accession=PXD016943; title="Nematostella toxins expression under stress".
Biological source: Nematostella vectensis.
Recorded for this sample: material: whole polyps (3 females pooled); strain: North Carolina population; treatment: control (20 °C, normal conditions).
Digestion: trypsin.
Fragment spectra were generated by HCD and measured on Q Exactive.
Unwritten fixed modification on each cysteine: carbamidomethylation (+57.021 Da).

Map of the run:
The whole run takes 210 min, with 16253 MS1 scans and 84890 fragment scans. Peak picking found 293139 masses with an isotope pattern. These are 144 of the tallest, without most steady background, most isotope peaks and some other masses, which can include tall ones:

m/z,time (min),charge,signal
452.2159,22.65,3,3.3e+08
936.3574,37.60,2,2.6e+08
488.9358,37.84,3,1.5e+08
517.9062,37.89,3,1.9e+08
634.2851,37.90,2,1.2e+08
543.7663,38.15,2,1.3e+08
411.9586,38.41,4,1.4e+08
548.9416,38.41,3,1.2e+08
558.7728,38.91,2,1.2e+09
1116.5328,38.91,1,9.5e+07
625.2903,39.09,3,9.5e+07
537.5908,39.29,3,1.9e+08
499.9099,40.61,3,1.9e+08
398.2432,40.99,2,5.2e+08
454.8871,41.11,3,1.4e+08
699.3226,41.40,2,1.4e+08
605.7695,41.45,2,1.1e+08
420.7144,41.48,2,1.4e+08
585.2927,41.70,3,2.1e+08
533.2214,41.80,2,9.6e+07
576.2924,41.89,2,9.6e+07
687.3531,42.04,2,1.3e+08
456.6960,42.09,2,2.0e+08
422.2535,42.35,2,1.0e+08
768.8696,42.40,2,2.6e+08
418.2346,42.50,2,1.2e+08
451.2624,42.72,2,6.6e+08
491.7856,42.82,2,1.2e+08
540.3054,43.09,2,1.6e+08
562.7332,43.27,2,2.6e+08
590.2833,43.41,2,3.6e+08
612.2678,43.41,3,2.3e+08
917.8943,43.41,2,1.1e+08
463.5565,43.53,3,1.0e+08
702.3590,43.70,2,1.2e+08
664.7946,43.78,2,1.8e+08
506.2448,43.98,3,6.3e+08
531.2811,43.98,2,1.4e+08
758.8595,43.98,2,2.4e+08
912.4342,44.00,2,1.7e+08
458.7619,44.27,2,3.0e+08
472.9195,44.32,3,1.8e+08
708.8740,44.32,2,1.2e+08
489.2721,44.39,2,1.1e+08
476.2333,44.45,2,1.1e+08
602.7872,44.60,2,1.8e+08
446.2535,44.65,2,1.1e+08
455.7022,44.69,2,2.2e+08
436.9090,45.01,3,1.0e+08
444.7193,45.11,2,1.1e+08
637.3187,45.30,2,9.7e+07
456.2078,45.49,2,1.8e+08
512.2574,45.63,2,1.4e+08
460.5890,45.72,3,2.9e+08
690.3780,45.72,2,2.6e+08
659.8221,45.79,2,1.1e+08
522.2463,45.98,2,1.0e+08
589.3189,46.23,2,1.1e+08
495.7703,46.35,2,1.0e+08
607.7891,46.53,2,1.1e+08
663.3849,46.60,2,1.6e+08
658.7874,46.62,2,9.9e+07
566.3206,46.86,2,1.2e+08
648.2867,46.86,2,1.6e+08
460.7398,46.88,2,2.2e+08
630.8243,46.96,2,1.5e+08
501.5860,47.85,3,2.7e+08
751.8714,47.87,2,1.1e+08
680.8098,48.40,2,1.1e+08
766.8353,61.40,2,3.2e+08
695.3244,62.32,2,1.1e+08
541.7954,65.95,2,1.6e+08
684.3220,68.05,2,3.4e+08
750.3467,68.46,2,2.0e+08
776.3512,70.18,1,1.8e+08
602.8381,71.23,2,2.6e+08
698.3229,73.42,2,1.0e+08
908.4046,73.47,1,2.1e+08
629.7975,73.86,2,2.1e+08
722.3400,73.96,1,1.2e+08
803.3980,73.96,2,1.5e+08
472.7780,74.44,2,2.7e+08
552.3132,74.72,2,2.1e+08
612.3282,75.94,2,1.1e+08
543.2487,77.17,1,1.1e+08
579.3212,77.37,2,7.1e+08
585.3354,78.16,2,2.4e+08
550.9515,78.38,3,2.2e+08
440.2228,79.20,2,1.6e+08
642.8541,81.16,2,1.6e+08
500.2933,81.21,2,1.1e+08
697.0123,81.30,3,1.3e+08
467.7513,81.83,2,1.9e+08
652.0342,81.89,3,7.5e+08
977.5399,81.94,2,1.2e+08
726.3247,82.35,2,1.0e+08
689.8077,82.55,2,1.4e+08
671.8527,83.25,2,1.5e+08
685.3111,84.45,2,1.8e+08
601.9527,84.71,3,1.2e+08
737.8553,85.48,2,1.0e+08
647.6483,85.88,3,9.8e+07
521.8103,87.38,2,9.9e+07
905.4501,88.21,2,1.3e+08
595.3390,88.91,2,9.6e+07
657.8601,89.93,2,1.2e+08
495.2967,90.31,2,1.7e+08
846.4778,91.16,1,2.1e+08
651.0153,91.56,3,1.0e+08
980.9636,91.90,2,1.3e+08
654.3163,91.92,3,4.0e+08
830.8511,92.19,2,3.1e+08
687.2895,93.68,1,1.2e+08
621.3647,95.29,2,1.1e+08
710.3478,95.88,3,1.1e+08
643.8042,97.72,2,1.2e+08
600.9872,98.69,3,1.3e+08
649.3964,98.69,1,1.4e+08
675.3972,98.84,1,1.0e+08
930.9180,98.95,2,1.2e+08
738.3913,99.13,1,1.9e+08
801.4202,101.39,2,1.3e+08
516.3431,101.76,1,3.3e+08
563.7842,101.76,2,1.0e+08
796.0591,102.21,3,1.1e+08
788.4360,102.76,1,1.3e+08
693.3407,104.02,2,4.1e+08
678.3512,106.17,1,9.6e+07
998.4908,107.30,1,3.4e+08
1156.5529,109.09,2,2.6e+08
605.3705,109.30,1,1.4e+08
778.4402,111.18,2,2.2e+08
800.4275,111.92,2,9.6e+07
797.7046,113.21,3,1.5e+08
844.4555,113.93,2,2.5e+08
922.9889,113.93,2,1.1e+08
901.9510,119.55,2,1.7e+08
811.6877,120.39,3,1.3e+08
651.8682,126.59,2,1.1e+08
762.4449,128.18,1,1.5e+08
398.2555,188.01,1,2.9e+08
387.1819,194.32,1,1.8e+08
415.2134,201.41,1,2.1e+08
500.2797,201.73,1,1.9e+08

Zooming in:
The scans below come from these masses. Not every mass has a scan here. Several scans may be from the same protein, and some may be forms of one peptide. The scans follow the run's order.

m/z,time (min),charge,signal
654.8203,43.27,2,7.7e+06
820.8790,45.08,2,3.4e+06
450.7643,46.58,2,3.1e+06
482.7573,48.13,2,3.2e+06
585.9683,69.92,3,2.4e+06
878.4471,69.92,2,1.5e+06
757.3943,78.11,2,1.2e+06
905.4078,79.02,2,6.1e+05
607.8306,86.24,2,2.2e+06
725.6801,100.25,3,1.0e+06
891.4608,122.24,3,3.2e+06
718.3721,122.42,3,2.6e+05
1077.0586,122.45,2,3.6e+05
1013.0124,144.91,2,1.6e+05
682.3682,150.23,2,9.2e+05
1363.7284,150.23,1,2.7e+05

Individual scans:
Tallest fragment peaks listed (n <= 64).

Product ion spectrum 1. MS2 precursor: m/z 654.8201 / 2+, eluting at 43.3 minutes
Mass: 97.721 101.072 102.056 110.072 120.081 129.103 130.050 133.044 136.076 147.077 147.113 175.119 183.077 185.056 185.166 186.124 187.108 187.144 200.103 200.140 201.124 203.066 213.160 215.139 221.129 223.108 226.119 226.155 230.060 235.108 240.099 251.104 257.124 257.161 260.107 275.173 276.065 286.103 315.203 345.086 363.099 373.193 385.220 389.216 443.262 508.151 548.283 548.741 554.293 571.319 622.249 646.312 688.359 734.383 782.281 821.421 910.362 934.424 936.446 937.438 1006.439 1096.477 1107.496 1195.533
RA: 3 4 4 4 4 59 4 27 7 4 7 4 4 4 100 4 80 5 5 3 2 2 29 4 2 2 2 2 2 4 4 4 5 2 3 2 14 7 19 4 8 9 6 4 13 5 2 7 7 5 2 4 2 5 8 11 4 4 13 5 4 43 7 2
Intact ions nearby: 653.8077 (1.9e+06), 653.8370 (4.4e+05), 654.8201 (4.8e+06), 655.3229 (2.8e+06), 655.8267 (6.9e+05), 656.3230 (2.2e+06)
Leading candidate: LVCDSYQGAKPA [0.99]
Peaks accounted for: {"185.17": "a2", "187.11": "y2", "1096.48": "y10", "213.16": "b2", "133.04": "Imm-C(cam)", "315.20": "y3", "276.07": "int. CD", "443.26": "y5", "936.45": "y9", "821.42": "y8", "373.19": "b3", "363.10": "int. CDS", "548.74": "y10++", "136.08": "Imm-Y", "554.29": "y6-NH3", "385.22": "int. QGAK", "257.12": "int. QGA", "734.38": "y7", "571.32": "y6", "185.06": "int. DS-H2O", "101.07": "Imm-Q", "251.10": "int. SY", "345.09": "int. CDS-H2O", "200.14": "int. AK", "260.11": "int. VC", "226.16": "int. KP", "223.11": "int. SY-CO", "257.16": "int. GAK", "203.07": "int. DS"}

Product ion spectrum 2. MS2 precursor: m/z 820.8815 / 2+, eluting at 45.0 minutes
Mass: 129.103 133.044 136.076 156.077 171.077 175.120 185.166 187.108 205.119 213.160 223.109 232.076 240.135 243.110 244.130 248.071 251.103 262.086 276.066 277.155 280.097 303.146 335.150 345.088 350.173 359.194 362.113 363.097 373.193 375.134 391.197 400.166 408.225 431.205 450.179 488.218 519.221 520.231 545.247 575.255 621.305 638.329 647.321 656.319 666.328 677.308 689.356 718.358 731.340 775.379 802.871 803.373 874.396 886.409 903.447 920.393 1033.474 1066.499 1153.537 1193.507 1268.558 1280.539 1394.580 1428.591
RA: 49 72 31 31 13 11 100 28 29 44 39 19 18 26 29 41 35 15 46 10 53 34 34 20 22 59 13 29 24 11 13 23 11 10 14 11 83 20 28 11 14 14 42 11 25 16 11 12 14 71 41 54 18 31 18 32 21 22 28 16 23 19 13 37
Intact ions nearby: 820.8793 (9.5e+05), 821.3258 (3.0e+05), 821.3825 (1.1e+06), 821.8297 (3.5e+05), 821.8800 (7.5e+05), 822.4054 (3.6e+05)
Against scan 1, the neutral mass is about 332.12 Da heavier. The peaks in common include that scan's b2 and b3. Shifted by that mass: scan 1's y2 to 519.22 (y5 here), y3 to 647.32 (y6 here), y5 to 775.38 (y8 here), y6 to 903.45 (y9 here), y7 to 1066.50 (y10 here).
Leading candidate: LVCDSYQGAKPAACT [0.99]
Peaks accounted for: {"185.17": "a2", "519.22": "y5", "133.04": "Imm-C(cam)", "775.38": "y8", "280.10": "y2", "213.16": "b2", "647.32": "y6", "1428.59": "y13", "886.41": "y9-NH3", "136.08": "Imm-Y", "363.10": "int. CDS", "1153.54": "y11", "373.19": "b3", "1268.56": "y12", "400.17": "int. PAAC", "1066.50": "y10", "345.09": "int. CDS-H2O", "903.45": "y9", "240.14": "int. PAA", "262.09": "y2-H2O", "718.36": "y7", "575.26": "b5", "488.22": "b4", "375.13": "int. VCD"}

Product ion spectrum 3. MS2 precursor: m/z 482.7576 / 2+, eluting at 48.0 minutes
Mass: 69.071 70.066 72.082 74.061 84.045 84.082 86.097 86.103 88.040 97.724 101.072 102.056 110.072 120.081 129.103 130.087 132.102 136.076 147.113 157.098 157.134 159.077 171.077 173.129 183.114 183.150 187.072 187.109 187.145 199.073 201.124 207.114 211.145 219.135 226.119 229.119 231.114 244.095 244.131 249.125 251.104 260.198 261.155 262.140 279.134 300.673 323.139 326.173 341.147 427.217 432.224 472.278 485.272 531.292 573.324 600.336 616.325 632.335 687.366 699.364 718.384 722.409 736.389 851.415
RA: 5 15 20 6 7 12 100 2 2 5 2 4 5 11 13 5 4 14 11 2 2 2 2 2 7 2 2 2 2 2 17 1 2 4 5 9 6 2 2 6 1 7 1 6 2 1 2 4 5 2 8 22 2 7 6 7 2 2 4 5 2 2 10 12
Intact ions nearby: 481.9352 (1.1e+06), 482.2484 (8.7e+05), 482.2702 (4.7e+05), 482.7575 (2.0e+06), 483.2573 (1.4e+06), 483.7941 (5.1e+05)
Leading candidate: IDYTPIDK [0.99]
Peaks accounted for: {"86.10": "Imm-L/I", "472.28": "y4", "201.12": "a2", "70.07": "Imm-P", "136.08": "Imm-Y", "129.10": "y1-H2O", "851.42": "y7", "84.08": "Imm-K-NH3", "147.11": "y1", "736.39": "y6", "229.12": "b2", "74.06": "Imm-T", "573.32": "y5", "262.14": "y2", "130.09": "y1-NH3", "326.17": "int. PID", "183.15": "int. PI-CO", "718.38": "y6-H2O", "211.15": "int. PI", "244.13": "y2-H2O", "88.04": "Imm-D", "427.22": "int. TPID"}

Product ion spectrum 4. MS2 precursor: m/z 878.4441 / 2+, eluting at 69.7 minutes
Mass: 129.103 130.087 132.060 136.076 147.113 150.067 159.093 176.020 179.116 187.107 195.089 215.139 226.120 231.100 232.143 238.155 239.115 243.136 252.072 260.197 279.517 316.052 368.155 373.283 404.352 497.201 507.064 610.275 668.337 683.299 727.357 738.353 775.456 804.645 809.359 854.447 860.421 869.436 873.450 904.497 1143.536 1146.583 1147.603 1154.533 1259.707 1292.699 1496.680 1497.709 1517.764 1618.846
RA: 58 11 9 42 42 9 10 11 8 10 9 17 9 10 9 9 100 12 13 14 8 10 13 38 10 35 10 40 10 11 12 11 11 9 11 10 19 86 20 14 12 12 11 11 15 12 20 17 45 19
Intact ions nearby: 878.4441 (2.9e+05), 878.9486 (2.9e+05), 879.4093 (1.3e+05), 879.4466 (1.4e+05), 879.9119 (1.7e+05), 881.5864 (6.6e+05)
Leading candidate: HTEEIQNEATTELLK [0.99]
Peaks accounted for: {"239.12": "b2", "869.44": "p-H2O++", "129.10": "y1-H2O", "1517.76": "y13", "147.11": "y1", "610.28": "b5", "373.28": "y3", "497.20": "b4", "1496.68": "b13", "1618.85": "y14", "215.14": "int. EI-CO", "1259.71": "y11", "904.50": "y8", "260.20": "y2", "368.16": "b3", "243.14": "int. EI", "1146.58": "y10", "130.09": "y1-NH3", "738.35": "b6", "775.46": "y7", "683.30": "b12-H2O++", "231.10": "int. TE"}

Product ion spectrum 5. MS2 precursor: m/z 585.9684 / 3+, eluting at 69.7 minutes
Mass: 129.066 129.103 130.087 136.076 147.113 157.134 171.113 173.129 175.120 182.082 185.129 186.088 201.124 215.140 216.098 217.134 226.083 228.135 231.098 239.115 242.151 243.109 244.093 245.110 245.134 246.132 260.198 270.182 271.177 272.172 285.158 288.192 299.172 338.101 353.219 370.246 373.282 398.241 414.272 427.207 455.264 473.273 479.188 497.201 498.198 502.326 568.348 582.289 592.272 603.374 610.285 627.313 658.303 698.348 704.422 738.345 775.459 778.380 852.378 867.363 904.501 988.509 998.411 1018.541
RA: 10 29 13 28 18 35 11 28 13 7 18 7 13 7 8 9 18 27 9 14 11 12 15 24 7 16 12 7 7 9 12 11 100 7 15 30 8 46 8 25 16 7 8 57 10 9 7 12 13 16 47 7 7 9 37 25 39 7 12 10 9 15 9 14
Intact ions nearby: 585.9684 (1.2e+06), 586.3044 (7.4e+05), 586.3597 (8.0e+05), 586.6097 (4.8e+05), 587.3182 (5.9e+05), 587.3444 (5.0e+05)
Same neutral mass as scan 4, in a different charge state and at about the same time. The peaks in common include scan 4's b4, b5, b6, y1, y2, y3, y7 and y8.
Leading candidate: HTEEIQNEATTELLK [0.99]
Peaks accounted for: {"497.20": "b4", "610.29": "b5", "775.46": "y7", "704.42": "y6", "129.10": "y1-H2O", "738.35": "b6", "147.11": "y1", "603.37": "y5", "1018.54": "y9", "239.12": "b2", "592.27": "b5-H2O", "130.09": "y1-NH3", "260.20": "y2", "582.29": "a5", "904.50": "y8", "502.33": "y4", "373.28": "y3", "479.19": "b4-H2O"}

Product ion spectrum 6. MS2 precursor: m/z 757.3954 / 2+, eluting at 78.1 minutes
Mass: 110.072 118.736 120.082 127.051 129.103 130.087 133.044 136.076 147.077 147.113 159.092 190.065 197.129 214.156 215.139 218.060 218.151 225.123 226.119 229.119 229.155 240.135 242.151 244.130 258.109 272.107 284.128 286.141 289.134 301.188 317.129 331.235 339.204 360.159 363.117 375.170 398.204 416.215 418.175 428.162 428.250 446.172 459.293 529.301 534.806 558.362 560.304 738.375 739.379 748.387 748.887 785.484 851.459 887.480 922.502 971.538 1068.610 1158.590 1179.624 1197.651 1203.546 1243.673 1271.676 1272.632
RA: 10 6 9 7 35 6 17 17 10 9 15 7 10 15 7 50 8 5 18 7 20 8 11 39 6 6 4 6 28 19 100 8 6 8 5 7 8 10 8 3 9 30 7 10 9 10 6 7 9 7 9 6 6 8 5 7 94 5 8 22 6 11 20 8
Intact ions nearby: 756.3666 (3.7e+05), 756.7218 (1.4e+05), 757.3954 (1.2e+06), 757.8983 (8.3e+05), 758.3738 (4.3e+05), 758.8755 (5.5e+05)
Leading candidate: CGVEPGEQVVQLAK [0.99]
Peaks accounted for: {"317.13": "b3", "1068.61": "y10", "218.06": "b2", "129.10": "y1-H2O", "446.17": "b4", "289.13": "a3", "1197.65": "y11", "133.04": "a1", "214.16": "int. QL-CO", "242.15": "int. QL", "558.36": "y5", "147.11": "y1", "534.81": "y10++", "748.89": "p-H2O++ isotope", "418.18": "a4", "331.24": "y3", "218.15": "y2", "190.07": "a2", "229.12": "int. VE", "459.29": "y4", "748.39": "p-H2O++", "785.48": "y7", "130.09": "y1-NH3", "286.14": "int. GVE", "258.11": "int. EQ", "428.16": "b4-H2O"}

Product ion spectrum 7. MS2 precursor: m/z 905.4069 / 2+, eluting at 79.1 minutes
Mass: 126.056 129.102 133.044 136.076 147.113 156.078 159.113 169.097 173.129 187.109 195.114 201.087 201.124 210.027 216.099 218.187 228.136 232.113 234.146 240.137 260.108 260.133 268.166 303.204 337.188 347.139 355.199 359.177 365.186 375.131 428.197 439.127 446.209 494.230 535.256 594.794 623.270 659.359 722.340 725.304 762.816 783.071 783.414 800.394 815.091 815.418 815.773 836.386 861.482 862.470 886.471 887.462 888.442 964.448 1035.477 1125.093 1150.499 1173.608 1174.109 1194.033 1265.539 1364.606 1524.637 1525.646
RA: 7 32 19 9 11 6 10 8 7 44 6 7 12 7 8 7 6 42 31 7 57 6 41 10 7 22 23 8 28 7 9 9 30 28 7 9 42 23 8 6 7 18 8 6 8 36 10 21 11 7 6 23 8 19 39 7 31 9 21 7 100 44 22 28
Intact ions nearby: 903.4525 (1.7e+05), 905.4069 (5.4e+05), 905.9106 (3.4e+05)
Leading candidate: VSVCVDDAQNVEEMSK [0.99]
Peaks accounted for: {"1265.54": "y11", "260.11": "int. VC", "1364.61": "y12", "187.11": "b2", "623.27": "y5", "232.11": "int. VC-CO", "268.17": "b3-H2O", "1035.48": "y9", "129.10": "y1-H2O", "1150.50": "y10", "234.15": "y2", "446.21": "b4", "494.23": "y4", "365.19": "y3", "1525.65": "y13 isotope", "1524.64": "y13", "347.14": "int. SVC", "836.39": "y7", "133.04": "Imm-C(cam)", "964.45": "y8", "147.11": "y1", "159.11": "a2", "428.20": "b4-H2O", "722.34": "y6", "359.18": "int. VCV", "169.10": "b2-H2O", "762.82": "y13++"}

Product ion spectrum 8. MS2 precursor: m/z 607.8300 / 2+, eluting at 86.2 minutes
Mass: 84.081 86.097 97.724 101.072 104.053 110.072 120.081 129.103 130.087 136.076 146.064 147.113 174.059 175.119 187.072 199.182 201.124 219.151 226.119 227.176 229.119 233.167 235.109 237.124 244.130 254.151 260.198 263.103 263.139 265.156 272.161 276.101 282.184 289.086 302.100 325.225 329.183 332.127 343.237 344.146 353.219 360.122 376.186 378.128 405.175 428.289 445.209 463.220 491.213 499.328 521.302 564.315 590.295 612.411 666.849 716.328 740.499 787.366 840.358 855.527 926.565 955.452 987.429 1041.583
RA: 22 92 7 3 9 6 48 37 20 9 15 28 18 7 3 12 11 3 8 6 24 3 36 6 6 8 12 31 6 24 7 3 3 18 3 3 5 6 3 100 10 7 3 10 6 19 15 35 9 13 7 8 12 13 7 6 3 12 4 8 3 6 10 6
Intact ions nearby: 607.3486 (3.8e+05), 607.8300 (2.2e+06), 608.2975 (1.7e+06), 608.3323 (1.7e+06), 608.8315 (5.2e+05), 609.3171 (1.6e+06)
Leading candidate: (ac)-MDADKIAPALK [0.99]
Peaks accounted for: {"86.10": "Imm-L/I", "129.10": "y1-H2O", "147.11": "y1", "84.08": "Imm-K-NH3", "130.09": "y1-NH3", "428.29": "y4", "289.09": "b2", "174.06": "b1", "146.06": "a1", "499.33": "y5", "612.41": "y6", "787.37": "b7", "260.20": "y2", "353.22": "int. IAPA", "104.05": "Imm-M", "855.53": "y8", "521.30": "y10++", "360.12": "b3", "955.45": "b9", "1041.58": "y10", "716.33": "b6", "332.13": "a3", "740.50": "y7", "926.57": "y9", "302.10": "int. DAD", "282.18": "int. IAP"}

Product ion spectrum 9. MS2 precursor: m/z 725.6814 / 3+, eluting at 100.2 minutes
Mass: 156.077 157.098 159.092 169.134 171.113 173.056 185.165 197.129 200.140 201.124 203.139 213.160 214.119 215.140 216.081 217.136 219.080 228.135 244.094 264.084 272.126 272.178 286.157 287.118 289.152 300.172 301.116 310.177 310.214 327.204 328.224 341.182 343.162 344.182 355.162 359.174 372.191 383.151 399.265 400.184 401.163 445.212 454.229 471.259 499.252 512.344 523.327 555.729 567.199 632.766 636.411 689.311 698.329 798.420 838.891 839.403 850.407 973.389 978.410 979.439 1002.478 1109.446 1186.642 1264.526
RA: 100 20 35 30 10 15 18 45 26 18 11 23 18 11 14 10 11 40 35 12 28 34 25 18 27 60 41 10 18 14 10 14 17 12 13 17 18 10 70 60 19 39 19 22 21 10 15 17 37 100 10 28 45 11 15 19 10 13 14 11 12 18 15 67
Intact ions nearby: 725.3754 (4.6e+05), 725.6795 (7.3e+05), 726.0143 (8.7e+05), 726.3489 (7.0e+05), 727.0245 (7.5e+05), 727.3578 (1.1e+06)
Leading candidate: VGDQVWLIPGHCDPTVNMH [0.99]
Peaks accounted for: {"632.77": "y11++", "156.08": "y1", "1264.53": "y11", "400.18": "b4", "698.33": "y6", "301.12": "int. GDQ", "567.20": "int. PGHCD", "159.09": "Imm-W", "272.13": "b3", "689.31": "y12++", "471.26": "a5", "499.25": "b5", "157.10": "b2", "401.16": "y3", "372.19": "a4", "287.12": "y2", "555.73": "y9++", "343.16": "int. DQV", "838.89": "y14++", "973.39": "y8", "798.42": "b7", "383.15": "y3-H2O"}

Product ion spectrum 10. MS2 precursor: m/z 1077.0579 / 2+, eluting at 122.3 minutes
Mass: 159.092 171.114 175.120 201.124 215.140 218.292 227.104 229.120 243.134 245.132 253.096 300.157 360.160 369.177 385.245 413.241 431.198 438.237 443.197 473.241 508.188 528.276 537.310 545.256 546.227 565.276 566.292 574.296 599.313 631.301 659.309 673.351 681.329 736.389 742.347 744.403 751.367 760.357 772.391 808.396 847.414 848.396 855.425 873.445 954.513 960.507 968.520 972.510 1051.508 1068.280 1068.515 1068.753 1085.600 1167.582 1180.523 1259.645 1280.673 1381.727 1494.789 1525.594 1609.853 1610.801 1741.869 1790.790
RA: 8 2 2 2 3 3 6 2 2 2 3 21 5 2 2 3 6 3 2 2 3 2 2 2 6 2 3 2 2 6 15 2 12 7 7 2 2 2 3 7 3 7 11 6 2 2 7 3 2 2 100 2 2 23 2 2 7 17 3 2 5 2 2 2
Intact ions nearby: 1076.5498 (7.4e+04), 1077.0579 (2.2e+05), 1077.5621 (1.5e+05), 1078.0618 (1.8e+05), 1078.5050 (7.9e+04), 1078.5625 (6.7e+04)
Leading candidate: IGEIMDITLVPYGNAQQYK [0.99]
Peaks accounted for: {"1068.52": "y9", "1167.58": "y10", "300.16": "b3", "1381.73": "y12", "659.31": "b6", "855.43": "b8-H2O", "808.40": "y7", "1280.67": "y11", "968.52": "b9-H2O", "431.20": "int. GEIM", "873.45": "b8", "360.16": "int. IMD", "1609.85": "y14", "772.39": "b7", "566.29": "y4", "438.24": "y3", "1494.79": "y13", "413.24": "b4", "215.14": "int. IT", "744.40": "a7", "245.13": "int. IM", "751.37": "y6", "385.25": "a4", "171.11": "b2", "201.12": "int. DI-CO", "229.12": "int. DI", "1085.60": "b10", "243.13": "int. EI"}

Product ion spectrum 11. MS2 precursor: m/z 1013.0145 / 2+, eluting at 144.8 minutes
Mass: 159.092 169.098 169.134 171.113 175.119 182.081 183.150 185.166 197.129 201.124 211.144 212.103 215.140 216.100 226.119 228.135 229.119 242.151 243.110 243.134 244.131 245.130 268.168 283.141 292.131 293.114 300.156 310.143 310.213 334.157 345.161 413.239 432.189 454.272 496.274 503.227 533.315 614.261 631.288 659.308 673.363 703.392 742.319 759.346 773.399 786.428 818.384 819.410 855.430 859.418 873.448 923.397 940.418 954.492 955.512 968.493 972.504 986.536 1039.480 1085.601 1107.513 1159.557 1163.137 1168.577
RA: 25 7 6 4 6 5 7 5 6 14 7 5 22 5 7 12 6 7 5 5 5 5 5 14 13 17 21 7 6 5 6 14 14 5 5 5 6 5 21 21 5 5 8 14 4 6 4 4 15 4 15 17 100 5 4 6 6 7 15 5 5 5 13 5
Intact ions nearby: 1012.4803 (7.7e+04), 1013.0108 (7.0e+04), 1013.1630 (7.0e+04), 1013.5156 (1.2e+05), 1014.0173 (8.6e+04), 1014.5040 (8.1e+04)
Against scan 10, this peptide measures about 128.09 Da lighter. The peaks in common include scan 10's b2, b3, b4, b6, b8 and b10. Shifted by that mass: scan 10's y3 to 310.14 (y2 here), y9 to 940.42 (y8 here), y10 to 1039.48 (y9 here).
Leading candidate: IGEIMDITLVPYGNAQQY [0.99]
Peaks accounted for: {"940.42": "y8", "215.14": "int. IT", "631.29": "int. PYGNAQ", "300.16": "b3", "659.31": "b6", "923.40": "y8-NH3", "293.11": "y2-NH3", "873.45": "b8", "1039.48": "y9", "855.43": "b8-H2O", "432.19": "int. PYGN", "201.12": "int. DI-CO", "413.24": "b4", "292.13": "y2-H2O", "310.14": "y2", "986.54": "b9", "169.13": "int. VP-CO", "310.21": "int. LVP", "197.13": "int. VP", "229.12": "int. DI", "243.13": "int. EI", "182.08": "y1", "1085.60": "b10", "245.13": "int. IM", "243.11": "int. GNA", "503.23": "int. PYGNA", "171.11": "b2"}

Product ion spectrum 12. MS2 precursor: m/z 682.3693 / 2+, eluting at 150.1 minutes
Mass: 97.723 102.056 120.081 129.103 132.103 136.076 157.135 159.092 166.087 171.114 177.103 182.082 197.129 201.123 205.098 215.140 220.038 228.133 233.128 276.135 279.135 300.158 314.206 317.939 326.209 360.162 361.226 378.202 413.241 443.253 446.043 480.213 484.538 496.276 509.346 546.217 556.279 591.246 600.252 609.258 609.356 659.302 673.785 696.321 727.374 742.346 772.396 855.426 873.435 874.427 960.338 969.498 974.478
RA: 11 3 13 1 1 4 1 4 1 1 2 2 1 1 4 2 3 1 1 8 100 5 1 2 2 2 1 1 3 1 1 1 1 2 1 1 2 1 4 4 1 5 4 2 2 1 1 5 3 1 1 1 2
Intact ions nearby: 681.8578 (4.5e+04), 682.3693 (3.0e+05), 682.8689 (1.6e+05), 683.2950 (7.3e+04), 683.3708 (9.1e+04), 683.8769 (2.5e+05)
Relative to scan 11, this peptide measures about 661.29 Da lighter. The peaks in common include that scan's b2, b3, b4, b6, b8 and y1. Moved by the same mass: that scan's y8 to 279.14 (y2 here).
Leading candidate: IGEIMDITLVPY [0.99]
Peaks accounted for: {"279.14": "y2", "659.30": "b6", "300.16": "b3", "855.43": "b8-H2O", "136.08": "Imm-Y", "413.24": "b4", "873.44": "b8", "102.06": "Imm-E", "215.14": "int. IT", "360.16": "int. IMD", "182.08": "y1", "772.40": "b7", "171.11": "b2", "443.25": "int. DITL", "314.21": "int. TLV", "197.13": "int. VP", "378.20": "y3"}

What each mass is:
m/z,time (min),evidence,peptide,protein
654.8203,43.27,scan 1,LVCDSYQGAKPA,Gamma-interferon-inducible lysosomal thiol reductase (A7SMR3)
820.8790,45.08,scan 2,LVCDSYQGAKPAACT,Gamma-interferon-inducible lysosomal thiol reductase (A7SMR3)
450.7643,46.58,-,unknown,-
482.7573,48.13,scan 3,IDYTPIDK,Gamma-interferon-inducible lysosomal thiol reductase (A7SMR3)
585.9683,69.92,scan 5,HTEEIQNEATTELLK,Gamma-interferon-inducible lysosomal thiol reductase (A7SMR3)
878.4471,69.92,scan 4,HTEEIQNEATTELLK,Gamma-interferon-inducible lysosomal thiol reductase (A7SMR3)
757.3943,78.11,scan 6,CGVEPGEQVVQLAK,D-serine dehydratase-like domain-containing protein (A7SRW6)
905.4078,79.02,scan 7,VSVCVDDAQNVEEMSK,D-serine dehydratase-like domain-containing protein (A7SRW6)
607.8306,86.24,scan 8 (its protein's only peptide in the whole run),(ac)-MDADKIAPALK,DUF1772-domain-containing protein (A7SRF8) (rests on one peptide)
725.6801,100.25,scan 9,VGDQVWLIPGHCDPTVNMH,D-serine dehydratase-like domain-containing protein (A7SRW6)
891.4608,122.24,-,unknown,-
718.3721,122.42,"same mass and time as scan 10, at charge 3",IGEIMDITLVPYGNAQQYK,Gamma-interferon-inducible lysosomal thiol reductase (A7SMR3)
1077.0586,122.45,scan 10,IGEIMDITLVPYGNAQQYK,Gamma-interferon-inducible lysosomal thiol reductase (A7SMR3)
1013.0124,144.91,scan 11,IGEIMDITLVPYGNAQQY,Gamma-interferon-inducible lysosomal thiol reductase (A7SMR3)
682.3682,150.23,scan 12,IGEIMDITLVPY,Gamma-interferon-inducible lysosomal thiol reductase (A7SMR3)
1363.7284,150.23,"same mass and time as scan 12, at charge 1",IGEIMDITLVPY,Gamma-interferon-inducible lysosomal thiol reductase (A7SMR3)

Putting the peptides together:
- Scans 1, 2, 3, 4, 5, 10, 11 and 12: 7 peptides of Gamma-interferon-inducible lysosomal thiol reductase (NEMVEDRAFT_v1g246231, A7SMR3). These scans cover residues 55-73, 137-144 and 181-210 of its 224 residues.
- Scans 6, 7 and 9: 3 peptides of D-serine dehydratase-like domain-containing protein (NEMVEDRAFT_v1g216488, A7SRW6). These scans cover residues 54-69, 91-104 and 247-265 of its 289 residues.